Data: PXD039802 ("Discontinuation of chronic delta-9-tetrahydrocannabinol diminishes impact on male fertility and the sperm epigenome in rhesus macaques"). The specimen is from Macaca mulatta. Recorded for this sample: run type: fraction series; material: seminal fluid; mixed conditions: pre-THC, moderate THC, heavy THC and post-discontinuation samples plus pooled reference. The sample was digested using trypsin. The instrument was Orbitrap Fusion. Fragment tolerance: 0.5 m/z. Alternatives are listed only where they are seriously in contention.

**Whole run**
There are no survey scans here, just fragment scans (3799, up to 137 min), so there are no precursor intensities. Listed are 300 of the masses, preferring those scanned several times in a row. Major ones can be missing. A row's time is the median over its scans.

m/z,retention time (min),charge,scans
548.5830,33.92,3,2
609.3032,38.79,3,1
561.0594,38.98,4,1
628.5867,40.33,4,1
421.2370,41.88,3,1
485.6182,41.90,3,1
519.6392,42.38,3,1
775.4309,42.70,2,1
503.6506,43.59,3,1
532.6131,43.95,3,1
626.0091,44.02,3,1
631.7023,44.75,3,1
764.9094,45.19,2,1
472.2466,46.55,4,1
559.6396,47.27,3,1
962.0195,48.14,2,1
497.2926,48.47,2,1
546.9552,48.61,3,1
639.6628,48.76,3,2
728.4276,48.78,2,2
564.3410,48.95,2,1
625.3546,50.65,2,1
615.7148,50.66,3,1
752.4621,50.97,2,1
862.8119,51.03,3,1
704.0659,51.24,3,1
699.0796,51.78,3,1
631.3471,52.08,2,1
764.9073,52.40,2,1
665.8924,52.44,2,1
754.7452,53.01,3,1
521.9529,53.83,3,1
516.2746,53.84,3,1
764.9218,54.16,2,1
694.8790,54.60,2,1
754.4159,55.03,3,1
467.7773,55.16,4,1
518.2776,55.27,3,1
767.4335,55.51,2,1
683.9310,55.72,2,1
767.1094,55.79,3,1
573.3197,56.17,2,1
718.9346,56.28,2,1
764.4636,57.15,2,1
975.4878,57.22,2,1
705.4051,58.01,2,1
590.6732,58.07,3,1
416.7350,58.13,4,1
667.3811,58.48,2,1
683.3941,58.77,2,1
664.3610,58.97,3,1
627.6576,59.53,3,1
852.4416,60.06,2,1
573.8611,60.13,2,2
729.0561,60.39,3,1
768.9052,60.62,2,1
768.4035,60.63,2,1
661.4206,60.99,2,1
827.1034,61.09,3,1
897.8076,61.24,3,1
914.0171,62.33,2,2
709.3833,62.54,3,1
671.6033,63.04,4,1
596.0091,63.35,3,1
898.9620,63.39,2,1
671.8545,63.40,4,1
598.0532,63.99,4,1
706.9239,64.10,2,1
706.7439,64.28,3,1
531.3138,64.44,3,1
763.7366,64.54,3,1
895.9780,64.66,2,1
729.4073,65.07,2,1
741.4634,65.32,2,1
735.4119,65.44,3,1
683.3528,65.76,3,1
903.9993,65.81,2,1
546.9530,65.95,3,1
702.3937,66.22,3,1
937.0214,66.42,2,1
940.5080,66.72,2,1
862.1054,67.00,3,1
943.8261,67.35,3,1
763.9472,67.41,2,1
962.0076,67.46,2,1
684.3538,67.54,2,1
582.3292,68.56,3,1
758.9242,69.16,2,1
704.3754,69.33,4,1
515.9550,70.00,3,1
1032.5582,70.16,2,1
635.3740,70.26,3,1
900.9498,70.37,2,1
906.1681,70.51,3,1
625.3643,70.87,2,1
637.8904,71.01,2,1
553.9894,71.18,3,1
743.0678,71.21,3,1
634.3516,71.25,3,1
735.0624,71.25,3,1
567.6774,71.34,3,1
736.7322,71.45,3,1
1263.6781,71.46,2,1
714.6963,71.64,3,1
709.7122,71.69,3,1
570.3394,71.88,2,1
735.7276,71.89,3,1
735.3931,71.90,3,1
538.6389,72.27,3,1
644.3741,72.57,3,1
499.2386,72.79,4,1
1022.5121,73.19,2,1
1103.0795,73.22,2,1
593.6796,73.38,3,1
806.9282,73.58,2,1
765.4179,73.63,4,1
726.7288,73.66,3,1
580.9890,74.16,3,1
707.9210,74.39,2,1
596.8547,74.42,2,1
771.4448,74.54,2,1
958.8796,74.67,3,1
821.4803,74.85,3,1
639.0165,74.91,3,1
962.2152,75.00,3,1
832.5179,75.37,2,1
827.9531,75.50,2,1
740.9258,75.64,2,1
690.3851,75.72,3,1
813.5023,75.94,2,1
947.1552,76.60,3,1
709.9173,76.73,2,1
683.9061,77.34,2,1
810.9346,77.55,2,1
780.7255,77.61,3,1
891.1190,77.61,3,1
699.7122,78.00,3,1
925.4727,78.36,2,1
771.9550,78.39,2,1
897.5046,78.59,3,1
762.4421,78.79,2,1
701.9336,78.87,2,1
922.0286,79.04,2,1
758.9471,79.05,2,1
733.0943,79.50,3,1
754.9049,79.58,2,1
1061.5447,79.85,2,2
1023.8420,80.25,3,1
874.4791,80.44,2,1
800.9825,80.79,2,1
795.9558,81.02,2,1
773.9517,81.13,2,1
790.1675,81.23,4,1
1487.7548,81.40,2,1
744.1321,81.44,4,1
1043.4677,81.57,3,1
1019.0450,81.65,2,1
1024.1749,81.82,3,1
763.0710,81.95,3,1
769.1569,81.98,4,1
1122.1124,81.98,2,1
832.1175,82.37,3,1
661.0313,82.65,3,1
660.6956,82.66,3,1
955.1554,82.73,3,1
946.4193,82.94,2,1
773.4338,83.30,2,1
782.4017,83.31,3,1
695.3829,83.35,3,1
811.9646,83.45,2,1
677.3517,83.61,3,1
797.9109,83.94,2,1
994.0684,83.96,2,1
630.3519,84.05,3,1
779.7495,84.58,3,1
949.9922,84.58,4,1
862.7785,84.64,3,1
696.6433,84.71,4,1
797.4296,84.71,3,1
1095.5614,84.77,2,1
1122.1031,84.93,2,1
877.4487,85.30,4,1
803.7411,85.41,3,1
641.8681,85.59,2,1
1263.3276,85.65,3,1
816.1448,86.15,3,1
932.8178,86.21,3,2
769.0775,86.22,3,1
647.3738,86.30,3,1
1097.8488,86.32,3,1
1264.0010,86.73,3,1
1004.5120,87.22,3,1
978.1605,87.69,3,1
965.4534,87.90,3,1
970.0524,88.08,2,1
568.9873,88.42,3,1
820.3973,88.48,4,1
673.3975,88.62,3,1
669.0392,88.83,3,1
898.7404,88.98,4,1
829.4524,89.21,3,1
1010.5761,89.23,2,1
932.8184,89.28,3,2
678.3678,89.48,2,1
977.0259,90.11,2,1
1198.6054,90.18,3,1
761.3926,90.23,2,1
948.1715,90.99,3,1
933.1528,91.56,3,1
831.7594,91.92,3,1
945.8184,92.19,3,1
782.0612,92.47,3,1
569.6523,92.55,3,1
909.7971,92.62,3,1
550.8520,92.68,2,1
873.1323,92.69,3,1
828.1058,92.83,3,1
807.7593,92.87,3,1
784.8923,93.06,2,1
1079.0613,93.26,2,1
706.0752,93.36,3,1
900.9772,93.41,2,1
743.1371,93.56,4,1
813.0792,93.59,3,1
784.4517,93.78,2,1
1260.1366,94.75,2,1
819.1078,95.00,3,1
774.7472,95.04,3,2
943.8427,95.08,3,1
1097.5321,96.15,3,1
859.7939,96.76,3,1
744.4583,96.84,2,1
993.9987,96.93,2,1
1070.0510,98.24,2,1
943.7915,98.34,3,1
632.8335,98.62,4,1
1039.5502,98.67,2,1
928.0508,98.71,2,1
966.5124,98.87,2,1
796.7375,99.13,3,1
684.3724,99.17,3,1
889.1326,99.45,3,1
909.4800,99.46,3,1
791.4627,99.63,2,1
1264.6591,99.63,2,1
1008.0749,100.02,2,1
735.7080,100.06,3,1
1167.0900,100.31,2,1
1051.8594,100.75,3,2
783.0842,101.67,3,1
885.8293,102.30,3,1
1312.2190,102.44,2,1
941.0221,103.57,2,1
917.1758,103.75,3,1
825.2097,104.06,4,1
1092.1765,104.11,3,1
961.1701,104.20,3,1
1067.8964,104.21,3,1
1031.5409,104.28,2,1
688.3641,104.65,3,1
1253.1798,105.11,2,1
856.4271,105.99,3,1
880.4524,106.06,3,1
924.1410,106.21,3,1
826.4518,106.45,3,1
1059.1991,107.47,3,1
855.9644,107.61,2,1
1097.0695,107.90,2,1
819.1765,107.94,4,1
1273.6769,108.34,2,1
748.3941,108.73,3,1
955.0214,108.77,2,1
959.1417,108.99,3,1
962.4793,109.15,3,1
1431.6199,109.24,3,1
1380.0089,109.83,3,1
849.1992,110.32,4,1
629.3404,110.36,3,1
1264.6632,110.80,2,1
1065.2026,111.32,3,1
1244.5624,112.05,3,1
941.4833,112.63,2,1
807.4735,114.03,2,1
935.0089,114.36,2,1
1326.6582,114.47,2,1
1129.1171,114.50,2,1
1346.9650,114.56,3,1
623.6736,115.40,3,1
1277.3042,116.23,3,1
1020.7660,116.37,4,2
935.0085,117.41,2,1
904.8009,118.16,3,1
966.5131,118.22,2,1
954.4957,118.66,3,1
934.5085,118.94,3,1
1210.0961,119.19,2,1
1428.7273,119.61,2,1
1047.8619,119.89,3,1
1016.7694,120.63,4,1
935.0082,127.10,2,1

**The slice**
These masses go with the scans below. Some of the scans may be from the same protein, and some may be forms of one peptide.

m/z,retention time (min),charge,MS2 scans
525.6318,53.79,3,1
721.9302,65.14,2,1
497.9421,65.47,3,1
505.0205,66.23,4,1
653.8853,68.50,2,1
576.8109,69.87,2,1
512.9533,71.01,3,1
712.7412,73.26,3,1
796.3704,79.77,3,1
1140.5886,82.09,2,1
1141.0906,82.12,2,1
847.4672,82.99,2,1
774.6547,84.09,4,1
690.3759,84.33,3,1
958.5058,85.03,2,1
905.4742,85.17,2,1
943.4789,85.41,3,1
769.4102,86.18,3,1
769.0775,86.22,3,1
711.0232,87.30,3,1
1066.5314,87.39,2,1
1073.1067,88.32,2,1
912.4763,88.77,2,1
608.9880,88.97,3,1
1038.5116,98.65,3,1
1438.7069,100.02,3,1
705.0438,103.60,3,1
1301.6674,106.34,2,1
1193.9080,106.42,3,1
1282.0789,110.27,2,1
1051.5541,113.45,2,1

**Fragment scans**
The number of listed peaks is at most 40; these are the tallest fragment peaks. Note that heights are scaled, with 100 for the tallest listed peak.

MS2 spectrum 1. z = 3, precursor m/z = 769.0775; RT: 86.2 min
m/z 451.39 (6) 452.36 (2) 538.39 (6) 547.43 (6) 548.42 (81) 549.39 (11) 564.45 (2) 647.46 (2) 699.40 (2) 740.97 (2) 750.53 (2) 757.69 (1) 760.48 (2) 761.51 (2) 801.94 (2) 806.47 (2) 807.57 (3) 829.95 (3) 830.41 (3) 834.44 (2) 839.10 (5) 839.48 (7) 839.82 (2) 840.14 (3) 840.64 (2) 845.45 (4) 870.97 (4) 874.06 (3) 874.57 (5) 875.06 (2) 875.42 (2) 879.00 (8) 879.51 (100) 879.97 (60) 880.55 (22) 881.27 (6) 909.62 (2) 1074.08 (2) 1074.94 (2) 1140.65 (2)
Interpretation: (+304.21)-QNLFM(+15.99)GEEQFNVPK(+304.21) (99%)
Labelled peaks:
| m/z | ion |
|---|---|
| 451.39 | y(1) |
| 452.36 | y(1) M+1 |
| 547.43 | b(2) |
| 548.42 | y(2) |
| 549.39 | y(2) M+1 |
| 647.46 | y(3) |
| 699.40 | b(9)++ |
| 761.51 | y(4) |
| 807.57 | b(4) |
| 829.95 | b(11)++ |
| 879.51 | b(12)++ |
| 1140.65 | b(7) |

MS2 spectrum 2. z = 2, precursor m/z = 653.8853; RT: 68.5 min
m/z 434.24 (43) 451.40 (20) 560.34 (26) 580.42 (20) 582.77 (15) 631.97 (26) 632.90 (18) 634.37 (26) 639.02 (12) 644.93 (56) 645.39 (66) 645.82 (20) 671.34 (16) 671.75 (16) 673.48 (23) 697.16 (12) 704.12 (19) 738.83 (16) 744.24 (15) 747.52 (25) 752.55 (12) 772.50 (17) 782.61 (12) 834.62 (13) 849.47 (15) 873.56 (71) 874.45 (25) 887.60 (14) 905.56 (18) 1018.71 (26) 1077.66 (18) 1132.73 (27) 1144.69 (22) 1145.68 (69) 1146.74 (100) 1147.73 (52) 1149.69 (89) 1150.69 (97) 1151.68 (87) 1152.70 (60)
Interpretation: (+304.21)-ETVLSALNR (99%)
Labelled peaks:
| m/z | ion |
|---|---|
| 434.24 | b(1) |
| 560.34 | y(5) |
| 634.37 | b(3) |
| 644.93 | parent-H2O++ |
| 673.48 | y(6) |
| 747.52 | b(4) |
| 772.50 | y(7) |
| 834.62 | b(5) |
| 873.56 | y(8) |
| 874.45 | y(8) M+1 |
| 887.60 | b(6)-H2O |
| 905.56 | b(6) |
| 1018.71 | b(7) |
| 1132.73 | b(8) |

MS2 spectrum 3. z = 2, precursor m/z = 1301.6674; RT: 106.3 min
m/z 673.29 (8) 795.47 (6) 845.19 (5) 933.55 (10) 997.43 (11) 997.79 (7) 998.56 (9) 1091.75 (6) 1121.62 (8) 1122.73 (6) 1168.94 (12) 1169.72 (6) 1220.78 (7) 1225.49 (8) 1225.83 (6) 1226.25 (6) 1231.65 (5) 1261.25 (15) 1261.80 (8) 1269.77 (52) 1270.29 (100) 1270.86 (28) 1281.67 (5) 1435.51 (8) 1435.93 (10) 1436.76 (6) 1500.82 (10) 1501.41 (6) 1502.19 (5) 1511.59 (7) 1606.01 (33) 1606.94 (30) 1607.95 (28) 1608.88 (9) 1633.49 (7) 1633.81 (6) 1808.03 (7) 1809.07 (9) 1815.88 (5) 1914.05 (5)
Interpretation: (+304.21)-ETM(+15.99)LSDGLNSLTYQVLDVQR (90%)
Labelled peaks:
| m/z | ion |
|---|---|
| 795.47 | b(4) |
| 997.43 | b(6) |
| 1121.62 | y(9) |
| 1122.73 | y(9) M+1 |
| 1281.67 | b(9) |
| 1435.93 | y(12) |
| 1436.76 | y(12) M+1 |
| 1606.01 | y(14) |
| 1606.94 | y(14) M+1 |
| 1808.03 | y(16) |
| 1809.07 | y(16) M+1 |

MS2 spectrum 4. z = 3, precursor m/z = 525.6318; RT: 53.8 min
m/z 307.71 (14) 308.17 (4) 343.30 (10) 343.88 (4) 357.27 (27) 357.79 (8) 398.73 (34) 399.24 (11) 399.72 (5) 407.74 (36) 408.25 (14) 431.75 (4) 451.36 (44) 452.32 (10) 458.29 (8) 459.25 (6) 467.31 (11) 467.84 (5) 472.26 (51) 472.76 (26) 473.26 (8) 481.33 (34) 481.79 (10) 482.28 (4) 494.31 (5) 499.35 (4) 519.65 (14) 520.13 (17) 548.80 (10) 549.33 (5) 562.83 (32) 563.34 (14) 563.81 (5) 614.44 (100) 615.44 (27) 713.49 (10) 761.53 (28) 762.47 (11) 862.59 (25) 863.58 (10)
Interpretation: (+304.21)-GHDVTFYK(+304.21) (99%)
Labelled peaks:
| m/z | ion |
|---|---|
| 307.71 | b(3)++ or y(2)++ |
| 357.27 | b(4)++ |
| 398.73 | b(5)-H2O++ |
| 407.74 | b(5)++ |
| 431.75 | y(4)++ |
| 451.36 | y(1) |
| 452.32 | y(1) M+1 |
| 472.26 | b(6)-H2O++ or y(5)-H2O++ |
| 481.33 | y(5)++ or b(6)++ |
| 499.35 | b(2) |
| 562.83 | b(7)++ |
| 614.44 | y(2) |
| 615.44 | y(2) M+1 |
| 713.49 | b(4) |
| 761.53 | y(3) |
| 762.47 | y(3) M+1 |
| 862.59 | y(4) |
| 863.58 | y(4) M+1 |

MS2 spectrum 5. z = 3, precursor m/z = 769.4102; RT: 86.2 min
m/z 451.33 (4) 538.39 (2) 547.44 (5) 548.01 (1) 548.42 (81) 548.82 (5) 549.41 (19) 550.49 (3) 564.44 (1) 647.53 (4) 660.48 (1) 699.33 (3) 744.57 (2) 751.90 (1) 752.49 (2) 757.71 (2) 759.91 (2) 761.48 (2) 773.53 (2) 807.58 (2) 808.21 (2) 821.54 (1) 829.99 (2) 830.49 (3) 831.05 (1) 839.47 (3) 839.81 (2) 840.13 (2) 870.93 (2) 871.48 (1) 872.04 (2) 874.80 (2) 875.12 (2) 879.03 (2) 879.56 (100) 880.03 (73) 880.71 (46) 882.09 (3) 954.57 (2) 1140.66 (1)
Interpretation: (+304.21)-QNLFM(+15.99)GEEQFNVPK(+304.21) via the M+1 peak (99%)
Labelled peaks:
| m/z | ion |
|---|---|
| 451.33 | y(1) |
| 547.44 | b(2) |
| 548.42 | y(2) |
| 647.53 | y(3) |
| 699.33 | b(9)++ |
| 807.58 | b(4) |
| 829.99 | b(11)++ |
| 879.56 | b(12)++ |
| 1140.66 | b(7) |

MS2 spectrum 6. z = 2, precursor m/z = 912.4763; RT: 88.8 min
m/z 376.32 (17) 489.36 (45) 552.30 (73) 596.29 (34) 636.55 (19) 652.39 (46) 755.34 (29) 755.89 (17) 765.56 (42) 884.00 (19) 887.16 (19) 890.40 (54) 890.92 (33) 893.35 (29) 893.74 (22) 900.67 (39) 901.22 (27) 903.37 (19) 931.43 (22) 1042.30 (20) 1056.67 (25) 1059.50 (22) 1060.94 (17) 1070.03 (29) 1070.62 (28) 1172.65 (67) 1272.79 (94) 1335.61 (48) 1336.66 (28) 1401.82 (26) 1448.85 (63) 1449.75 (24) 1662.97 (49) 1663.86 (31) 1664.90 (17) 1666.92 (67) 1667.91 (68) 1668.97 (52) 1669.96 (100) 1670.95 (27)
Interpretation: (+304.21)-ALYLQYTDETFR (99%)
Labelled peaks:
| m/z | ion |
|---|---|
| 376.32 | b(1) |
| 489.36 | b(2) |
| 552.30 | y(4) |
| 652.39 | b(3) |
| 765.56 | b(4) |
| 893.35 | b(5) |
| 903.37 | parent-H2O++ |
| 931.43 | y(7) |
| 1056.67 | b(6) |
| 1059.50 | y(8) |
| 1172.65 | y(9) |
| 1272.79 | b(8) |
| 1335.61 | y(10) |
| 1336.66 | y(10) M+1 |
| 1401.82 | b(9) |
| 1448.85 | y(11) |
| 1449.75 | y(11) M+1 |

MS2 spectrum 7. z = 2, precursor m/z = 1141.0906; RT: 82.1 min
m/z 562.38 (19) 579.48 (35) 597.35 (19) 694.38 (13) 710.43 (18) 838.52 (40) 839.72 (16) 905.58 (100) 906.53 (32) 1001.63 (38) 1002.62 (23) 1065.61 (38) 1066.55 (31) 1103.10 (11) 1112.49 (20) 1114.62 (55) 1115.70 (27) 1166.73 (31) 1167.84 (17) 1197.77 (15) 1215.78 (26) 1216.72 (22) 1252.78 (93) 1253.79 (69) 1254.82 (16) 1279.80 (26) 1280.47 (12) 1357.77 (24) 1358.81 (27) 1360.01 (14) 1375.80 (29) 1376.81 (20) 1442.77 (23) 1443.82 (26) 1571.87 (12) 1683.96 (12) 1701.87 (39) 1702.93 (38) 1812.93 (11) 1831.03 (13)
Interpretation: (+304.21)-YEIQYLTC(+57.02)PNDQK(+304.21) via the M+1 peak (85%); something else (15%)
Labelled peaks:
| m/z | ion |
|---|---|
| 562.38 | y(2)-NH3 |
| 579.48 | y(2) |
| 597.35 | b(2) |
| 694.38 | y(3) |
| 710.43 | b(3) |
| 838.52 | b(4) |
| 839.72 | b(4) M+1 |
| 905.58 | y(5) |
| 906.53 | y(5) M+1 |
| 1001.63 | b(5) |
| 1002.62 | b(5) M+1 |
| 1065.61 | y(6) |
| 1066.55 | y(6) M+1 |
| 1114.62 | b(6) |
| 1115.70 | b(6) M+1 |
| 1166.73 | y(7) |
| 1167.84 | y(7) M+1 |
| 1197.77 | b(7)-H2O |
| 1215.78 | b(7) |
| 1216.72 | b(7) M+1 |
| 1279.80 | y(8) |
| 1357.77 | b(8)-H2O |
| 1358.81 | b(8)-NH3 |
| 1360.01 | b(8)-NH3 M+1 |
| 1375.80 | b(8) |
| 1376.81 | b(8) M+1 |
| 1442.77 | y(9) |
| 1683.96 | y(11) |
| 1701.87 | b(11) |
| 1702.93 | b(11) M+1 |
| 1812.93 | y(12) or b(12)-NH3 |

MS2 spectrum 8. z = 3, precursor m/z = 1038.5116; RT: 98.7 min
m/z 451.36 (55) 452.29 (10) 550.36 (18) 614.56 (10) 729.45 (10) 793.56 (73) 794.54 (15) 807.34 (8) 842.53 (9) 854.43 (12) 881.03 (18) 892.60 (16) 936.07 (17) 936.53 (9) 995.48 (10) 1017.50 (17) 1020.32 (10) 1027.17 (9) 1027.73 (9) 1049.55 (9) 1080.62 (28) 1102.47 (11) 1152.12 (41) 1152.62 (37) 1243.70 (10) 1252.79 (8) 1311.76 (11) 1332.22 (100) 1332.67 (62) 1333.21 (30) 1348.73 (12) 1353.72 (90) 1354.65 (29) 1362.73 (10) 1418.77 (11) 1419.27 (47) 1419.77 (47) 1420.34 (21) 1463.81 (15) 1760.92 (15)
Interpretation: (+304.21)-SGAGTEDSAC(+57.02)IPWAYYSTVDQVK(+304.21) (90%)
Labelled peaks:
| m/z | ion |
|---|---|
| 451.36 | y(1) |
| 452.29 | y(1) M+1 |
| 550.36 | y(2) |
| 793.56 | y(4) |
| 794.54 | y(4) M+1 |
| 807.34 | b(6) |
| 854.43 | b(14)++ |
| 881.03 | y(12)++ |
| 892.60 | y(5) |
| 936.07 | b(15)++ |
| 1017.50 | b(16)++ or y(14)++ |
| 1080.62 | y(7) |
| 1102.47 | b(18)-H2O++ |
| 1152.12 | b(19)-H2O++ |
| 1243.70 | y(8) |
| 1332.22 | b(22)++ |
| 1353.72 | b(11) |
| 1354.65 | b(11) M+1 |
| 1760.92 | y(12) |

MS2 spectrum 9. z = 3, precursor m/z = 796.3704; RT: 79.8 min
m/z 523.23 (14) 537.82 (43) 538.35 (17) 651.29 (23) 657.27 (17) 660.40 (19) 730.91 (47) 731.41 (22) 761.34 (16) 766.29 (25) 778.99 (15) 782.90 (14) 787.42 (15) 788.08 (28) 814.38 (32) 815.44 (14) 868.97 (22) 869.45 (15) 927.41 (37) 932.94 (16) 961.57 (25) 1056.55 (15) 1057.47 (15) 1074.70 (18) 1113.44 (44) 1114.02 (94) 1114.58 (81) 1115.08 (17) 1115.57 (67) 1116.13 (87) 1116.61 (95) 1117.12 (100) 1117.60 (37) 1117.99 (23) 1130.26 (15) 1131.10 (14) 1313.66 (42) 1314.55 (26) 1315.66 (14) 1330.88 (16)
Interpretation: (+304.21)-SREPWNPC(+57.02)ELYQGMC(+57.02)R (90%)
Labelled peaks:
| m/z | ion |
|---|---|
| 523.23 | y(4) |
| 537.82 | b(6)++ |
| 651.29 | y(5) |
| 657.27 | y(10)++ |
| 660.40 | b(3)-NH3 |
| 730.91 | b(9)++ |
| 787.42 | b(10)++ |
| 814.38 | y(6) |
| 815.44 | y(6) M+1 |
| 868.97 | b(11)++ |
| 927.41 | y(7) |
| 932.94 | b(12)++ |
| 961.57 | b(13)++ |
| 1056.55 | y(8) or b(6)-H2O |
| 1074.70 | b(6) |
| 1313.66 | y(10) |
| 1314.55 | y(10) M+1 |

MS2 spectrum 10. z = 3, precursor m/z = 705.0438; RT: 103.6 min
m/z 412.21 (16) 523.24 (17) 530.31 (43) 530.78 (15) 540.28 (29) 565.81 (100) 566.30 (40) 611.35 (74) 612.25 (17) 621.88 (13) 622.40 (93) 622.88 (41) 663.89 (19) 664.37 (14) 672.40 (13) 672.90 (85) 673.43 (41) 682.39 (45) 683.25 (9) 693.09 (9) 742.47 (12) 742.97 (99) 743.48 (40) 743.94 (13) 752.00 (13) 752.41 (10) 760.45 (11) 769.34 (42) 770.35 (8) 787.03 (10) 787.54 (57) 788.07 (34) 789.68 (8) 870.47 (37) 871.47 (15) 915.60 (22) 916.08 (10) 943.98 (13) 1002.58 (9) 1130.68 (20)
Interpretation: (+304.21)-NLDILEGAITSAAQQGAH (99%)
Labelled peaks:
| m/z | ion |
|---|---|
| 412.21 | y(4) |
| 523.24 | y(5)-NH3 |
| 540.28 | y(5) |
| 611.35 | y(6) |
| 612.25 | y(6) M+1 |
| 622.40 | b(9)++ |
| 663.89 | b(10)-H2O++ |
| 672.90 | b(10)++ |
| 682.39 | y(7) |
| 683.25 | y(7) M+1 |
| 742.47 | b(4)-H2O |
| 742.97 | b(12)-H2O++ |
| 752.00 | b(12)++ |
| 760.45 | b(4) |
| 769.34 | y(8) |
| 770.35 | y(8) M+1 |
| 787.54 | b(13)++ |
| 870.47 | y(9) |
| 871.47 | y(9) M+1 |
| 915.60 | b(15)++ |
| 943.98 | b(16)++ |
| 1002.58 | b(6) |
| 1130.68 | b(8) |

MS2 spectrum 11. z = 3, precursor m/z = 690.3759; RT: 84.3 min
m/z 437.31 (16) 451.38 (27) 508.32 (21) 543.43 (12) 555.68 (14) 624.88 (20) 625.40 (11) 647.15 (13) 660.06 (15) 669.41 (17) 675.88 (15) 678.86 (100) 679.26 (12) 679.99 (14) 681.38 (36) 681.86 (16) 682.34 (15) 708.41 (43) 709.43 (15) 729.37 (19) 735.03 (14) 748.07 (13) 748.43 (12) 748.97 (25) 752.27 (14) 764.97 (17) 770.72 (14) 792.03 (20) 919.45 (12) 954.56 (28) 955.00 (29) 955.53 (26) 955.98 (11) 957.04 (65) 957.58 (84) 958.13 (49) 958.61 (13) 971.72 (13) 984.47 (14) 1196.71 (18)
Interpretation: (+304.21)-GPREEIVYLPC(+57.02)IYR (90%)
Labelled peaks:
| m/z | ion |
|---|---|
| 437.31 | b(5)++ |
| 451.38 | y(3) |
| 543.43 | b(7)++ |
| 624.88 | b(8)++ |
| 681.38 | b(9)++ |
| 708.41 | y(5) |
| 709.43 | y(5) M+1 |
| 984.47 | y(7) |
| 1196.71 | y(9) |

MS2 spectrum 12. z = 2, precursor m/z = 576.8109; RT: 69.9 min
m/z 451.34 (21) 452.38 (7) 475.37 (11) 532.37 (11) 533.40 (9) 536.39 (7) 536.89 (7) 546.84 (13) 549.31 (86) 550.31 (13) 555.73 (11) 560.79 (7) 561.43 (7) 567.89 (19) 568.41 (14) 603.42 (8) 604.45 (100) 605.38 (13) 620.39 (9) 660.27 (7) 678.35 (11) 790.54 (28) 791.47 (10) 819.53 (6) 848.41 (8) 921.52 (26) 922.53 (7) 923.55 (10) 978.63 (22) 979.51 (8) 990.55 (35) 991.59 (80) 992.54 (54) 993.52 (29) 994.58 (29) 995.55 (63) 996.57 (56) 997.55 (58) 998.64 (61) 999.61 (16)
Interpretation: (+304.21)-GLEWMGR (99%)
Labelled peaks:
| m/z | ion |
|---|---|
| 475.37 | b(2) |
| 549.31 | y(4) |
| 550.31 | y(4) M+1 |
| 567.89 | parent-H2O++ |
| 604.45 | b(3) |
| 605.38 | b(3) M+1 |
| 660.27 | y(5)-H2O |
| 678.35 | y(5) |
| 790.54 | b(4) |
| 791.47 | y(6) |
| 921.52 | b(5) |
| 922.53 | b(5) M+1 |
| 978.63 | b(6) |
| 979.51 | b(6) M+1 |

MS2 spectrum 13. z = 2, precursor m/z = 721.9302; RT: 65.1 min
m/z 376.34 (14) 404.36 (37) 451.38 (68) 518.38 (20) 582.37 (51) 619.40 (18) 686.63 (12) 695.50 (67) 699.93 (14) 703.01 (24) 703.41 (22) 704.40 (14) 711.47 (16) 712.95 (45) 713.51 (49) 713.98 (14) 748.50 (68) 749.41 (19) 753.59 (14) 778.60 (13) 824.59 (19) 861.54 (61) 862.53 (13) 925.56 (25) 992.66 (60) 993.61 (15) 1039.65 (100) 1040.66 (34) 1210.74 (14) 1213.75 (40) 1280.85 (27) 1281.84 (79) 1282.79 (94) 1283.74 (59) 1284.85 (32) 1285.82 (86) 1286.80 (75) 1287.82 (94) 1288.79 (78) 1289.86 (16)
Interpretation: (+304.21)-VNTELMK(+304.21) (99%)
Labelled peaks:
| m/z | ion |
|---|---|
| 376.34 | a(1) |
| 404.36 | b(1) |
| 451.38 | y(1) |
| 518.38 | b(2) |
| 582.37 | y(2) |
| 619.40 | b(3) |
| 695.50 | y(3) |
| 712.95 | parent-H2O++ |
| 748.50 | b(4) |
| 749.41 | b(4) M+1 |
| 824.59 | y(4) |
| 861.54 | b(5) |
| 862.53 | b(5) M+1 |
| 925.56 | y(5) |
| 992.66 | b(6) |
| 993.61 | b(6) M+1 |
| 1039.65 | y(6) |
| 1040.66 | y(6) M+1 |

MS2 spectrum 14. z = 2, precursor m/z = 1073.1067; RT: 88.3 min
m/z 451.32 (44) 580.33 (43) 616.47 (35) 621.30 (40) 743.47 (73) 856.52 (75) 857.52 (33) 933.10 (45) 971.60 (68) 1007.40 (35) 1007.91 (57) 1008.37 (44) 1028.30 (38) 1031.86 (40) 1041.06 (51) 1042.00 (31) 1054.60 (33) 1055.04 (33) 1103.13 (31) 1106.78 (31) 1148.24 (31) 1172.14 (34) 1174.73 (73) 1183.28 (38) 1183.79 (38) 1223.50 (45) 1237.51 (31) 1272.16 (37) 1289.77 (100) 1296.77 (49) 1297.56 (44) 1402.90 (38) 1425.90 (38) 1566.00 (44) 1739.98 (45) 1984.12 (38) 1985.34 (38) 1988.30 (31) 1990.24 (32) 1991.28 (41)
Interpretation: (+304.21)-TASGVNQLVDIYEK(+304.21) (99%)
Labelled peaks:
| m/z | ion |
|---|---|
| 451.32 | y(1) |
| 580.33 | y(2) |
| 621.30 | b(4) |
| 743.47 | y(3) |
| 856.52 | y(4) |
| 857.52 | y(4) M+1 |
| 971.60 | y(5) |
| 1174.73 | b(9) |
| 1183.79 | y(7) |
| 1289.77 | b(10) |
| 1402.90 | b(11) |
| 1425.90 | y(9) |
| 1566.00 | b(12) |
| 1739.98 | y(13) |

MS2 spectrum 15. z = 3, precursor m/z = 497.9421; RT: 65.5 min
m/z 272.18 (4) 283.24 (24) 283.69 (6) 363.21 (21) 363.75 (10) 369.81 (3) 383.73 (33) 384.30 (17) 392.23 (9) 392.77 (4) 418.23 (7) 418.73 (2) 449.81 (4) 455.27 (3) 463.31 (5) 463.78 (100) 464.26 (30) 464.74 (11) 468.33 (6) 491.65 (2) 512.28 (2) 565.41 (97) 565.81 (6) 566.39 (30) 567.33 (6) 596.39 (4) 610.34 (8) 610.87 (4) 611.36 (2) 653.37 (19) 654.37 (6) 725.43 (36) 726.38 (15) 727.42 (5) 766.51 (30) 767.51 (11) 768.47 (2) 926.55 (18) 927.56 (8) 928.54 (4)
Interpretation: (+304.21)-YQGLC(+57.02)PPVPR via the M+1 peak (90%)
Labelled peaks:
| m/z | ion |
|---|---|
| 272.18 | y(2) |
| 283.24 | y(5)++ |
| 363.21 | y(6)++ |
| 383.73 | b(4)++ |
| 463.78 | b(5)++ |
| 565.41 | y(5) |
| 596.39 | b(2) |
| 610.34 | b(8)++ |
| 653.37 | b(3) |
| 654.37 | b(3) M+1 |
| 725.43 | y(6) |
| 726.38 | y(6) M+1 |
| 766.51 | b(4) |
| 767.51 | b(4) M+1 |
| 926.55 | b(5) |
| 927.56 | b(5) M+1 |

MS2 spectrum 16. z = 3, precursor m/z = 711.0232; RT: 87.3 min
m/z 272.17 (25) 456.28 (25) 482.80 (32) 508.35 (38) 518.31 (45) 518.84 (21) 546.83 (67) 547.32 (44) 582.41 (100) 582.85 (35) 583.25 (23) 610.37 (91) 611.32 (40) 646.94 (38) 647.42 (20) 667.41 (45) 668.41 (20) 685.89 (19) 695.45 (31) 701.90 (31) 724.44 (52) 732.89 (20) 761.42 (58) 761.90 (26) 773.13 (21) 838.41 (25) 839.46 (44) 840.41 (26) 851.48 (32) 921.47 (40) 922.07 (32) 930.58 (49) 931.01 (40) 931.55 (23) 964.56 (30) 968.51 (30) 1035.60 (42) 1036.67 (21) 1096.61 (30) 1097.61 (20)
Interpretation: (+304.21)-WTQMLAGAEDGGPGPSPR (99%)
Labelled peaks:
| m/z | ion |
|---|---|
| 272.17 | y(2) |
| 456.28 | y(4) |
| 610.37 | y(6) |
| 611.32 | y(6) M+1 |
| 646.94 | b(9)++ |
| 667.41 | y(7) |
| 668.41 | y(7) M+1 |
| 695.45 | b(10)-H2O++ |
| 724.44 | y(8) |
| 732.89 | b(11)++ |
| 761.42 | b(12)++ |
| 838.41 | b(14)++ |
| 839.46 | y(9) |
| 840.41 | y(9) M+1 |
| 851.48 | b(4) |
| 921.47 | b(16)-H2O++ |
| 930.58 | b(16)++ |
| 964.56 | b(5) |
| 968.51 | y(10) |
| 1035.60 | b(6) |
| 1036.67 | b(6) M+1 |
| 1096.61 | y(12) |
| 1097.61 | y(12) M+1 |

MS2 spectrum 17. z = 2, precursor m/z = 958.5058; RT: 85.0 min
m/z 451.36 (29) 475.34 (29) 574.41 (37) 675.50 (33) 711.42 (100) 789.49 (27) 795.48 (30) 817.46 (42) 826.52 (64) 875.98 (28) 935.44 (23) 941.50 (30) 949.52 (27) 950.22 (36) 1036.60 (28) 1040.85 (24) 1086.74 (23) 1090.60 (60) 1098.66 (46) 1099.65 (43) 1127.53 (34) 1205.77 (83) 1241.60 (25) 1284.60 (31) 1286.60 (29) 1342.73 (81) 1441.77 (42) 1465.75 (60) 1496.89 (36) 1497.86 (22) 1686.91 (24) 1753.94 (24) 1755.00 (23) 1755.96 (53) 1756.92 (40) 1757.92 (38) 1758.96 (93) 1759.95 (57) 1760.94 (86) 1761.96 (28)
Interpretation: not identified

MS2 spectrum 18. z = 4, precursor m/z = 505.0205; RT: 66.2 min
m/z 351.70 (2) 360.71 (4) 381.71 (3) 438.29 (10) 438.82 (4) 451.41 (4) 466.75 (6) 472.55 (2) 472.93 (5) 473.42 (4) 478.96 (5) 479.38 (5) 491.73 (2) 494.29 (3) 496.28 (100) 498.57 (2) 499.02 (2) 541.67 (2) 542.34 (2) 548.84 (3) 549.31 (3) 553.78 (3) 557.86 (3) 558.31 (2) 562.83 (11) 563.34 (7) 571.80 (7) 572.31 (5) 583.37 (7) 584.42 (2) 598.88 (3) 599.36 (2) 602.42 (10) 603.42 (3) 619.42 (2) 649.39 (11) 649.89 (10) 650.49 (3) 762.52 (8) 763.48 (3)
Interpretation: (+304.21)-YDHTLAHIC(+57.02)GGTLVR (99%)
Labelled peaks:
| m/z | ion |
|---|---|
| 438.29 | y(8)++ |
| 562.83 | b(7)-H2O++ |
| 583.37 | b(2) |
| 584.42 | b(2) M+1 |
| 602.42 | y(6) |
| 603.42 | y(6) M+1 |
| 649.39 | y(12)++ |
| 762.52 | y(7) |
| 763.48 | y(7) M+1 |

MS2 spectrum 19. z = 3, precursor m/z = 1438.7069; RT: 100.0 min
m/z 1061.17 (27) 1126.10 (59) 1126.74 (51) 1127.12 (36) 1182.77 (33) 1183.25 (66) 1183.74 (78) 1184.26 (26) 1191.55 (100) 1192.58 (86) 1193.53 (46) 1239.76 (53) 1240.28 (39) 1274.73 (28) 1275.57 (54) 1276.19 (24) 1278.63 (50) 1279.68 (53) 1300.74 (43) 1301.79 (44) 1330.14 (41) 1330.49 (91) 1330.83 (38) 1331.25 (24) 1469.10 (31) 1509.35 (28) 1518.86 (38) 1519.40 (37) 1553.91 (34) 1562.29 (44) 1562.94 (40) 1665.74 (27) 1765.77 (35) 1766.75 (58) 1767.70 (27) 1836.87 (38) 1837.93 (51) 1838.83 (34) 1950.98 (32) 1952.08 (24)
Interpretation: (+304.21)-ADDK(+304.21)VYPGQQYTYLLLATEEQ(+0.98)SPGEGDSNC(+57.02)VTR (55%); (+304.21)-ADDK(+304.21)VYPGQQ(+0.98)YTYLLLATEEQSPGEGDSNC(+57.02)VTR (10%); (+304.21)-ADDK(+304.21)VYPGQQYTYLLLATEEQSPGEGDSNC(+57.02)VTR via the M+1 peak (10%); (+304.21)-ADDK(+304.21)VYPGQ(+0.98)QYTYLLLATEEQSPGEGDSNC(+57.02)VTR (10%); something else (15%)
Labelled peaks, assuming the first:
| m/z | ion |
|---|---|
| 1126.10 | b(14)++ |
| 1182.77 | b(15)++ |
| 1191.55 | y(11) |
| 1192.58 | y(11) M+1 |
| 1274.73 | b(17)++ |
| 1275.57 | y(31)+++ |
| 1278.63 | y(12) |
| 1300.74 | b(6) |
| 1301.79 | b(6) M+1 |
| 1518.86 | b(21)++ |
| 1562.29 | b(22)++ |
| 1665.74 | y(15) |
| 1766.75 | y(16) |
| 1767.70 | y(16) M+1 |
| 1837.93 | y(17) |
| 1838.83 | y(17) M+1 |
| 1950.98 | y(18) |
| 1952.08 | y(18) M+1 |

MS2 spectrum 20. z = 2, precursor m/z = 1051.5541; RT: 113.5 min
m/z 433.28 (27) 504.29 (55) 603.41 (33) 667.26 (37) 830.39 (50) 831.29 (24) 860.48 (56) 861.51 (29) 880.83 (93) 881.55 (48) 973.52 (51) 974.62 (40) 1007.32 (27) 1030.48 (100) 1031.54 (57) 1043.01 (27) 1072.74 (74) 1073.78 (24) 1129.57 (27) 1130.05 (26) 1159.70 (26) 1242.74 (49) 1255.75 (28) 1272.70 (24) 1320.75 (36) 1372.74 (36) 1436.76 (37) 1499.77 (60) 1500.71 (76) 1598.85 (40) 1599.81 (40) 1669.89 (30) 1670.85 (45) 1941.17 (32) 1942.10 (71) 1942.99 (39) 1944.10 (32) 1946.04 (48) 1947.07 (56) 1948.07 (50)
Interpretation: (+304.21)-QAVQELVSLYYEEAR (99%)
Labelled peaks:
| m/z | ion |
|---|---|
| 433.28 | b(1) |
| 504.29 | y(4) or b(2) |
| 603.41 | b(3) |
| 667.26 | y(5) |
| 830.39 | y(6) |
| 831.29 | y(6) M+1 |
| 860.48 | b(5) |
| 861.51 | b(5) M+1 |
| 973.52 | b(6) |
| 974.62 | b(6) M+1 |
| 1030.48 | y(8) |
| 1031.54 | y(8) M+1 |
| 1072.74 | b(7) |
| 1073.78 | b(7) M+1 |
| 1129.57 | y(9) |
| 1159.70 | b(8) |
| 1242.74 | y(10) |
| 1255.75 | b(9)-NH3 |
| 1272.70 | b(9) |
| 1499.77 | y(12) |
| 1598.85 | y(13) |
| 1599.81 | y(13) M+1 |
| 1669.89 | y(14) |

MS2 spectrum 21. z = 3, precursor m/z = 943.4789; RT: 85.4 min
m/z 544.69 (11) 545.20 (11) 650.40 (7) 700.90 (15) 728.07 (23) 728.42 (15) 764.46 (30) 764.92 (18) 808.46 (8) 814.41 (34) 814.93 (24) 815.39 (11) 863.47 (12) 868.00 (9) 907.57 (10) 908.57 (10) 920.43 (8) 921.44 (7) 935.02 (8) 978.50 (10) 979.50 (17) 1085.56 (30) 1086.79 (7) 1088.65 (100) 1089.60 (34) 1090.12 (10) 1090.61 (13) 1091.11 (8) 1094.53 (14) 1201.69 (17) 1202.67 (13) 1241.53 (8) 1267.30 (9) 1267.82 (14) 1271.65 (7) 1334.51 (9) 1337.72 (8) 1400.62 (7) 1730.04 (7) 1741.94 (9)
Interpretation: (+304.21)-LDSTSGGYWEQVIPAGGRPPAATGH (90%)
Labelled peaks:
| m/z | ion |
|---|---|
| 544.69 | y(12)++ |
| 650.40 | y(7) |
| 700.90 | b(10)++ |
| 764.92 | b(11)++ |
| 808.46 | b(5) |
| 814.41 | b(12)++ |
| 863.47 | y(9) |
| 920.43 | y(10) |
| 1085.56 | b(8) |
| 1088.65 | y(12) |
| 1089.60 | y(12) M+1 |
| 1090.12 | b(18)++ |
| 1201.69 | y(13) |
| 1202.67 | y(13) M+1 |
| 1271.65 | b(9) |
| 1400.62 | b(10) |

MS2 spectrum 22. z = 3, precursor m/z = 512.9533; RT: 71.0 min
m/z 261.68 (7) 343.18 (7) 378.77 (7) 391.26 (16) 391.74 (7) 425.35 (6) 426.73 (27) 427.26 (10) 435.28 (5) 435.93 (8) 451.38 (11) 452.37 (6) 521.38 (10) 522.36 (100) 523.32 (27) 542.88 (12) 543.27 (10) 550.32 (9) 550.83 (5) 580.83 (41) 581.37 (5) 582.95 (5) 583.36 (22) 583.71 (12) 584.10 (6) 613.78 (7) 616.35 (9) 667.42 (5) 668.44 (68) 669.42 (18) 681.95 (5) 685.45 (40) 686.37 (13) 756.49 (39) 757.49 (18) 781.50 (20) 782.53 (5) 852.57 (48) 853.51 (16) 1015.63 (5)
Interpretation: (+304.21)-SEFIAYPHLR (99%)
Labelled peaks:
| m/z | ion |
|---|---|
| 343.18 | y(5)++ |
| 378.77 | y(6)++ |
| 391.26 | b(4)++ |
| 425.35 | y(3) |
| 435.28 | y(7)++ |
| 521.38 | b(2) |
| 522.36 | y(4) |
| 523.32 | y(4) M+1 |
| 616.35 | b(8)-H2O++ |
| 668.44 | b(3) |
| 669.42 | b(3) M+1 |
| 681.95 | b(9)++ |
| 685.45 | y(5) |
| 686.37 | y(5) M+1 |
| 756.49 | y(6) |
| 757.49 | y(6) M+1 |
| 781.50 | b(4) |
| 782.53 | b(4) M+1 |
| 852.57 | b(5) |
| 853.51 | b(5) M+1 |
| 1015.63 | b(6) |

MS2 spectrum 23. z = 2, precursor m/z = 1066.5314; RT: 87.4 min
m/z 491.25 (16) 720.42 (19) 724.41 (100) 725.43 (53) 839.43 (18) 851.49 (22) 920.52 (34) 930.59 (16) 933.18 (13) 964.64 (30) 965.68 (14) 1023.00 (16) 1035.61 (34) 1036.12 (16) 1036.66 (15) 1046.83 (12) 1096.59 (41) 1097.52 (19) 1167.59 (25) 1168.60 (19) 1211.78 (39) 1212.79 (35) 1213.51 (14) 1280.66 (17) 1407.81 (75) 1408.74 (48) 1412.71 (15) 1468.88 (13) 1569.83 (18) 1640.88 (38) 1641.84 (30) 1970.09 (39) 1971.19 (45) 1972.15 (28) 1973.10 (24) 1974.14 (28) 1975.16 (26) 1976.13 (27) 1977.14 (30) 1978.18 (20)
Interpretation: (+304.21)-WTQMLAGAEDGGPGPSPR via the M+1 peak (90%)
Labelled peaks:
| m/z | ion |
|---|---|
| 491.25 | b(1) |
| 720.42 | b(3) |
| 724.41 | y(8) |
| 725.43 | y(8) M+1 |
| 839.43 | y(9) |
| 851.49 | b(4) |
| 964.64 | b(5) |
| 965.68 | b(5) M+1 |
| 1035.61 | b(6) |
| 1096.59 | y(12) |
| 1097.52 | y(12) M+1 |
| 1167.59 | y(13) |
| 1168.60 | y(13) M+1 |
| 1280.66 | y(14) |
| 1407.81 | b(10) |
| 1408.74 | b(10) M+1 |
| 1640.88 | y(17) |
| 1641.84 | y(17) M+1 |

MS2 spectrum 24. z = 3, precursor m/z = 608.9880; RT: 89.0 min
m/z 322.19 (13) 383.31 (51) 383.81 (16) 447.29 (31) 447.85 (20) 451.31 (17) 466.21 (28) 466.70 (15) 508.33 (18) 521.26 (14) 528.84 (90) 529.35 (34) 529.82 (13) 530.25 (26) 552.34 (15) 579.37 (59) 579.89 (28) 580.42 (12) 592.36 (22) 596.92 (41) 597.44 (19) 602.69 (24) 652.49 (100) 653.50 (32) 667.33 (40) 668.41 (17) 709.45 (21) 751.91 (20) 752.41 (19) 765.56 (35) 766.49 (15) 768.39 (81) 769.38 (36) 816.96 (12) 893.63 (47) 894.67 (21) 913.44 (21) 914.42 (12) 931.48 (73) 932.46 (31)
Interpretation: (+304.21)-ALYLQYTDETFR via the M+1 peak (99%)
Labelled peaks:
| m/z | ion |
|---|---|
| 322.19 | y(2) |
| 466.21 | y(7)++ |
| 521.26 | y(8)-H2O++ |
| 528.84 | b(6)++ |
| 552.34 | y(4) |
| 579.37 | b(7)++ |
| 602.69 | parent-H2O+++ |
| 652.49 | b(3) |
| 653.50 | b(3) M+1 |
| 667.33 | y(5) |
| 751.91 | b(10)++ |
| 765.56 | b(4) |
| 766.49 | b(4) M+1 |
| 768.39 | y(6) |
| 769.38 | y(6) M+1 |
| 893.63 | b(5) |
| 894.67 | b(5) M+1 |
| 913.44 | y(7)-H2O |
| 914.42 | y(7)-H2O M+1 |
| 931.48 | y(7) |
| 932.46 | y(7) M+1 |

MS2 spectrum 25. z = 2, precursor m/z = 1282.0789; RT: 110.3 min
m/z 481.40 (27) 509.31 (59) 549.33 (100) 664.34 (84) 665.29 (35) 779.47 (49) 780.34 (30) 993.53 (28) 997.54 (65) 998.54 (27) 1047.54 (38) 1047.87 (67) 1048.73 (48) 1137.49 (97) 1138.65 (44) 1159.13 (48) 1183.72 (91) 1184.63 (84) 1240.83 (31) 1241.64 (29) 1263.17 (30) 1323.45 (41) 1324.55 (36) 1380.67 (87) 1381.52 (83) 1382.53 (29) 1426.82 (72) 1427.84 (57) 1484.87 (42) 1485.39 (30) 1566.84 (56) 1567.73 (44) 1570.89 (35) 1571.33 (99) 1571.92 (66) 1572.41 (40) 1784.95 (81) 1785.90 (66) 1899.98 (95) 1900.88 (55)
Interpretation: (+304.21)-GFPNNYWGWGGEDDDIFNR (90%)
Labelled peaks:
| m/z | ion |
|---|---|
| 481.40 | a(2) |
| 509.31 | b(2) |
| 549.33 | y(4) |
| 664.34 | y(5) |
| 665.29 | y(5) M+1 |
| 779.47 | y(6) |
| 780.34 | y(6) M+1 |
| 997.54 | b(6) |
| 998.54 | b(6) M+1 |
| 1137.49 | y(10) |
| 1138.65 | y(10) M+1 |
| 1183.72 | b(7) |
| 1184.63 | b(7) M+1 |
| 1240.83 | b(8) |
| 1241.64 | b(8) M+1 |
| 1323.45 | y(11) |
| 1324.55 | y(11) M+1 |
| 1380.67 | y(12) |
| 1381.52 | y(12) M+1 |
| 1426.82 | b(9) |
| 1427.84 | b(9) M+1 |
| 1566.84 | y(13) |
| 1567.73 | y(13) M+1 |
| 1784.95 | b(13) |
| 1785.90 | b(13) M+1 |
| 1899.98 | b(14) |
| 1900.88 | b(14) M+1 |

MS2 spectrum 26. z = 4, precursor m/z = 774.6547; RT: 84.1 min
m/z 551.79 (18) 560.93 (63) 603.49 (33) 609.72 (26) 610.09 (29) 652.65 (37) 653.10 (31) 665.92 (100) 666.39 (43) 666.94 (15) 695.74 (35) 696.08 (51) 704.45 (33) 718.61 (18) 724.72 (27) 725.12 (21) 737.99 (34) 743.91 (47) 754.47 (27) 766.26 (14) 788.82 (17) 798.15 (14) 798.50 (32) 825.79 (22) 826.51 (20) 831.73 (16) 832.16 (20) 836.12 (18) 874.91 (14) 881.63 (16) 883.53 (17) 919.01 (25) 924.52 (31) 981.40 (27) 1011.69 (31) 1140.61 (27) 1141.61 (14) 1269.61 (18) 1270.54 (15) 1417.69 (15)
Interpretation: (+304.21)-YSETLK(+304.21)PDHFEESGYTFIAPR (90%)
Labelled peaks:
| m/z | ion |
|---|---|
| 603.49 | y(5) |
| 610.09 | b(10)+++ |
| 653.10 | b(11)+++ |
| 665.92 | b(6)++ |
| 696.08 | b(12)+++ |
| 704.45 | y(6) |
| 725.12 | b(13)+++ |
| 743.91 | b(14)+++ |
| 798.50 | b(15)+++ |
| 883.53 | y(15)++ |
| 924.52 | y(8) |
| 1011.69 | y(9) |
| 1140.61 | y(10) |
| 1141.61 | y(10) M+1 |
| 1269.61 | y(11) |
| 1270.54 | y(11) M+1 |

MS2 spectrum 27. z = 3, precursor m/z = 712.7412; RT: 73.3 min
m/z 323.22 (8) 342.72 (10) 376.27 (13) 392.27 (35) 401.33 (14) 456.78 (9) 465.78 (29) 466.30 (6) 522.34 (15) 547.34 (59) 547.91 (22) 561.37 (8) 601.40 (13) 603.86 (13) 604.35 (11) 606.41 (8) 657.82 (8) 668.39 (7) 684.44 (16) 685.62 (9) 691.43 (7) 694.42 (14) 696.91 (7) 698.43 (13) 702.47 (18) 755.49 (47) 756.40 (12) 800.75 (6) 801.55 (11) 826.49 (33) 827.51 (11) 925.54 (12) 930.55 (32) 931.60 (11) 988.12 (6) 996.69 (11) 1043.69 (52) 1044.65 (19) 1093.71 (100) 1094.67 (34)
Interpretation: (+304.21)-APQTVELPAVAGHTLTAR (99%)
Labelled peaks:
| m/z | ion |
|---|---|
| 376.27 | b(1) |
| 401.33 | b(5)++ |
| 465.78 | b(6)++ |
| 522.34 | b(7)++ |
| 547.34 | y(11)++ |
| 561.37 | y(5) |
| 601.40 | b(3) |
| 603.86 | y(12)++ |
| 606.41 | b(9)++ |
| 668.39 | y(13)++ |
| 684.44 | b(4)-H2O |
| 691.43 | b(11)++ |
| 698.43 | y(6) |
| 702.47 | b(4) |
| 755.49 | y(7) |
| 756.40 | y(7) M+1 |
| 801.55 | b(5) |
| 826.49 | y(8) |
| 827.51 | y(8) M+1 |
| 925.54 | y(9) |
| 930.55 | b(6) |
| 931.60 | b(6) M+1 |
| 996.69 | y(10) |
| 1043.69 | b(7) |
| 1044.65 | b(7) M+1 |
| 1093.71 | y(11) |
| 1094.67 | y(11) M+1 |

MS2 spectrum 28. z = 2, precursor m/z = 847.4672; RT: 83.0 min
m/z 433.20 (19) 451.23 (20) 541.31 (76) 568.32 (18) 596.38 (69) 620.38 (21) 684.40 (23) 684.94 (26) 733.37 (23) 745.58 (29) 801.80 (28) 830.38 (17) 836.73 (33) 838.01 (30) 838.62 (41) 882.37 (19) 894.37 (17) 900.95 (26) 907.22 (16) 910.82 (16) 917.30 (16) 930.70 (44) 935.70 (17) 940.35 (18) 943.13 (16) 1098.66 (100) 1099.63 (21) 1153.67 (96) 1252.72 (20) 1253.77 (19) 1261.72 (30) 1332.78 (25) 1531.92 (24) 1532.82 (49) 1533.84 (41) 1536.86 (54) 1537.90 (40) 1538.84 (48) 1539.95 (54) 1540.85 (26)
Interpretation: (+304.21)-GAYPLSMEPIGVR (90%)
Labelled peaks:
| m/z | ion |
|---|---|
| 433.20 | b(2) |
| 541.31 | y(5) |
| 568.32 | a(3) |
| 596.38 | b(3) |
| 838.62 | parent-H2O++ |
| 1098.66 | y(10) |
| 1099.63 | y(10) M+1 |
| 1153.67 | b(8) |
| 1261.72 | y(11) |
| 1332.78 | y(12) |

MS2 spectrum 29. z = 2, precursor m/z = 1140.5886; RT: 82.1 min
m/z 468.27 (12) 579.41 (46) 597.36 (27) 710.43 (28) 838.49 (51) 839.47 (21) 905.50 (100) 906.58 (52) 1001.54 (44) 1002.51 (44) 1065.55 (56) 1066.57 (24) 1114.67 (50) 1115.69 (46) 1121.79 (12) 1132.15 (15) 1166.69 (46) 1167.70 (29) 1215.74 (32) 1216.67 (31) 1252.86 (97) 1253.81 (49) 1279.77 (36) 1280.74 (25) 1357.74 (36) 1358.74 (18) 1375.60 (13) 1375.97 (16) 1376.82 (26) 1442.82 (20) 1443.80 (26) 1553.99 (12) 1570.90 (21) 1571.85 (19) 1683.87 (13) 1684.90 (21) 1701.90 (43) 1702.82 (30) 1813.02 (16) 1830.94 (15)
Interpretation: (+304.21)-YEIQYLTC(+57.02)PNDQK(+304.21) (99%)
Labelled peaks:
| m/z | ion |
|---|---|
| 468.27 | b(1) |
| 579.41 | y(2) |
| 597.36 | b(2) |
| 710.43 | b(3) |
| 838.49 | b(4) |
| 839.47 | b(4) M+1 |
| 905.50 | y(5) |
| 906.58 | y(5) M+1 |
| 1001.54 | b(5) |
| 1065.55 | y(6) |
| 1066.57 | y(6) M+1 |
| 1114.67 | b(6) |
| 1166.69 | y(7) |
| 1167.70 | y(7) M+1 |
| 1215.74 | b(7) |
| 1216.67 | b(7) M+1 |
| 1279.77 | y(8) |
| 1280.74 | y(8) M+1 |
| 1357.74 | b(8)-H2O |
| 1375.60 | b(8) |
| 1442.82 | y(9) |
| 1570.90 | y(10) |
| 1571.85 | y(10) M+1 |
| 1683.87 | y(11) |
| 1684.90 | b(11)-NH3 |
| 1701.90 | b(11) |
| 1702.82 | b(11) M+1 |
| 1813.02 | y(12) |

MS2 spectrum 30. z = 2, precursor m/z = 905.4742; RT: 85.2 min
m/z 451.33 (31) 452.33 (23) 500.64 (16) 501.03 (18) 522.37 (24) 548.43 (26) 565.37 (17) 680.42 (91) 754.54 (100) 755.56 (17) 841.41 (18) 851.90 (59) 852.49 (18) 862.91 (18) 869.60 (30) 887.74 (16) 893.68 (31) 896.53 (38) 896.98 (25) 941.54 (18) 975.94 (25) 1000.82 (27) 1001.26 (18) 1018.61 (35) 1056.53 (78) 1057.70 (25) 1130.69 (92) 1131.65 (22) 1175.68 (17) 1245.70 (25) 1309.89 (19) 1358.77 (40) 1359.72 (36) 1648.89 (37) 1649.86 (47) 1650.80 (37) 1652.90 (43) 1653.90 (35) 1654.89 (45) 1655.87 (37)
Interpretation: (+304.21)-FLDNFDSSEK(+304.21) (99%)
Labelled peaks:
| m/z | ion |
|---|---|
| 451.33 | y(1) |
| 452.33 | b(1) |
| 548.43 | b(2)-NH3 |
| 565.37 | b(2) |
| 680.42 | b(3) |
| 754.54 | y(4) |
| 755.56 | y(4) M+1 |
| 852.49 | y(5)-NH3 |
| 869.60 | y(5) |
| 896.53 | parent-H2O++ |
| 941.54 | b(5) |
| 1056.53 | b(6) |
| 1057.70 | b(6) M+1 |
| 1130.69 | y(7) |
| 1131.65 | y(7) M+1 |
| 1245.70 | y(8) |
| 1358.77 | y(9) |

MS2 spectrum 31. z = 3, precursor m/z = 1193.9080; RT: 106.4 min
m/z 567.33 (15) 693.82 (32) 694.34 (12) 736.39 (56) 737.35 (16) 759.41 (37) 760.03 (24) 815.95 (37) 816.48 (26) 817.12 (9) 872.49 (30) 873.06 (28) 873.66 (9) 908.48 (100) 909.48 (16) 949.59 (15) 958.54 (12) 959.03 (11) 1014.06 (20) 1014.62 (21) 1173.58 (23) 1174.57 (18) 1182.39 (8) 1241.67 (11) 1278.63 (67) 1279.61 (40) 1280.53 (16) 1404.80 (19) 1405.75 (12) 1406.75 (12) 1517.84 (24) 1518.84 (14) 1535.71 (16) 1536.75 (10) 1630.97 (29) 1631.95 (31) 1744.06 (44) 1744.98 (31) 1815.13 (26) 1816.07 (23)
Interpretation: (+304.21)-VYPGQQYTYLLLATEEQSPGEGDSNC(+57.02)VTR (90%)
Labelled peaks:
| m/z | ion |
|---|---|
| 567.33 | b(2) |
| 736.39 | y(6) |
| 737.35 | y(6) M+1 |
| 759.41 | y(14)-H2O++ or b(10)++ |
| 815.95 | b(11)++ |
| 908.48 | y(8) |
| 909.48 | y(8) M+1 |
| 949.59 | a(6) or b(14)-H2O++ |
| 958.54 | b(14)++ |
| 1014.06 | b(15)-H2O++ |
| 1173.58 | y(11)-H2O |
| 1241.67 | b(8) |
| 1278.63 | y(12) |
| 1279.61 | y(12) M+1 |
| 1404.80 | b(9) |
| 1405.75 | b(9) M+1 |
| 1406.75 | y(13) |
| 1517.84 | b(10) |
| 1518.84 | b(10) M+1 |
| 1535.71 | y(14) |
| 1536.75 | y(14) M+1 |
| 1630.97 | b(11) |
| 1631.95 | b(11) M+1 |
| 1744.06 | b(12) |
| 1744.98 | b(12) M+1 |
| 1815.13 | b(13) |
| 1816.07 | b(13) M+1 |

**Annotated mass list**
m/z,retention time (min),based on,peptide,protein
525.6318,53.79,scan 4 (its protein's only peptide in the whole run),(+304.21)-GHDVTFYK(+304.21),VSIR (rests on one peptide)
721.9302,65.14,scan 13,(+304.21)-VNTELMK(+304.21),TPP1
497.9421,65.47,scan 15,(+304.21)-YQGLC(+57.02)PPVPR via the M+1 peak,ACE
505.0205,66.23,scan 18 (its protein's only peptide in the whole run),(+304.21)-YDHTLAHIC(+57.02)GGTLVR,TMPRSS12 (rests on one peptide)
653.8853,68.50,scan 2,(+304.21)-ETVLSALNR,Programmed cell death 6-interacting protein (G7MK64)
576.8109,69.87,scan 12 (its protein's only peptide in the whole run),(+304.21)-GLEWMGR,Ig-like domain-containing protein (A0A5F7ZWI2) (rests on one peptide)
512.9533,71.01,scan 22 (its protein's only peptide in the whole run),(+304.21)-SEFIAYPHLR,Cytochrome c oxidase subunit (A0A5F8AMM7) (rests on one peptide)
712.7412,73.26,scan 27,(+304.21)-APQTVELPAVAGHTLTAR,MEGF8
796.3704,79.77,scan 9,(+304.21)-SREPWNPC(+57.02)ELYQGMC(+57.02)R,DEFB116
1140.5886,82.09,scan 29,(+304.21)-YEIQYLTC(+57.02)PNDQK(+304.21),DEFB116
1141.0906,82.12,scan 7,(+304.21)-YEIQYLTC(+57.02)PNDQK(+304.21) via the M+1 peak,DEFB116
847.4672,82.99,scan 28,(+304.21)-GAYPLSMEPIGVR,Ceruloplasmin (F7GFB4)
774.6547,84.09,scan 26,(+304.21)-YSETLK(+304.21)PDHFEESGYTFIAPR,CACNA2D1
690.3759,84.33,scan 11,(+304.21)-GPREEIVYLPC(+57.02)IYR,SELENBP1
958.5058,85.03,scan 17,no label,-
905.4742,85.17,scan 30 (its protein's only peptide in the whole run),(+304.21)-FLDNFDSSEK(+304.21),CAPS (rests on one peptide)
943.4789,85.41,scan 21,(+304.21)-LDSTSGGYWEQVIPAGGRPPAATGH,MEGF8
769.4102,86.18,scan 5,(+304.21)-QNLFM(+15.99)GEEQFNVPK(+304.21) via the M+1 peak,Pantetheinase (G7MQC4)
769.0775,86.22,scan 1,(+304.21)-QNLFM(+15.99)GEEQFNVPK(+304.21),Pantetheinase (G7MQC4)
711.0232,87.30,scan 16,(+304.21)-WTQMLAGAEDGGPGPSPR,MEGF8
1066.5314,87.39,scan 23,(+304.21)-WTQMLAGAEDGGPGPSPR via the M+1 peak,MEGF8
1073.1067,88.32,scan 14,(+304.21)-TASGVNQLVDIYEK(+304.21),CACNA2D1
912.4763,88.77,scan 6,(+304.21)-ALYLQYTDETFR,Ceruloplasmin (F7GFB4)
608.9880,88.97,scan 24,(+304.21)-ALYLQYTDETFR via the M+1 peak,Ceruloplasmin (F7GFB4)
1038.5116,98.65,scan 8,(+304.21)-SGAGTEDSAC(+57.02)IPWAYYSTVDQVK(+304.21),Ceruloplasmin (F7GFB4)
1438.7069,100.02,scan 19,(+304.21)-ADDK(+304.21)VYPGQQYTYLLLATEEQ(+0.98)SPGEGDSNC(+57.02)VTR (uncertain),"Ceruloplasmin (F7GFB4), if the peptide is right"
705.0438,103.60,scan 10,(+304.21)-NLDILEGAITSAAQQGAH,Pantetheinase (G7MQC4)
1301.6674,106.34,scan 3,(+304.21)-ETM(+15.99)LSDGLNSLTYQVLDVQR,B4GALT1
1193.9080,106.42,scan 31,(+304.21)-VYPGQQYTYLLLATEEQSPGEGDSNC(+57.02)VTR,Ceruloplasmin (F7GFB4)
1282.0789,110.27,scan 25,(+304.21)-GFPNNYWGWGGEDDDIFNR,B4GALT1
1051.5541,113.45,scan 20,(+304.21)-QAVQELVSLYYEEAR,NAGLU

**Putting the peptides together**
- Scans 1, 5 and 10: 2 peptides of Pantetheinase (EGK_15340, G7MQC4). These scans cover residues 56-73 and 179-192 of its 513 residues.
- Scans 3 and 25: 2 peptides of Beta-1,4-galactosyltransferase (B4GALT1, F6WPI5). These scans cover residues 302-320 and 364-383 of its 398 residues.
- Scans 6, 8, 24, 28 and 31: 4 peptides of Ceruloplasmin (CP, F7GFB4). These scans cover residues 70-81, 149-177, 469-481 and 865-887 of its 1090 residues. Scan 19 may belong here too.
- Scans 7, 9 and 29: 2 peptides of Beta-defensin (DEFB116, F7CK84). These scans cover residues 33-48 and 54-66 of its 102 residues.
- Scans 14 and 26: 2 peptides of Calcium voltage-gated channel auxiliary subunit alpha2delta 1 (CACNA2D1, A0A1D5QVR4). These scans cover residues 50-63 and 644-664 of its 1103 residues.
- Scans 16, 21, 23 and 27: 3 peptides of Multiple epidermal growth factor-like domains protein 8 (MEGF8, A0A1D5Q5S1). These scans cover residues 368-392, 1549-1566 and 1611-1628 of its 2789 residues.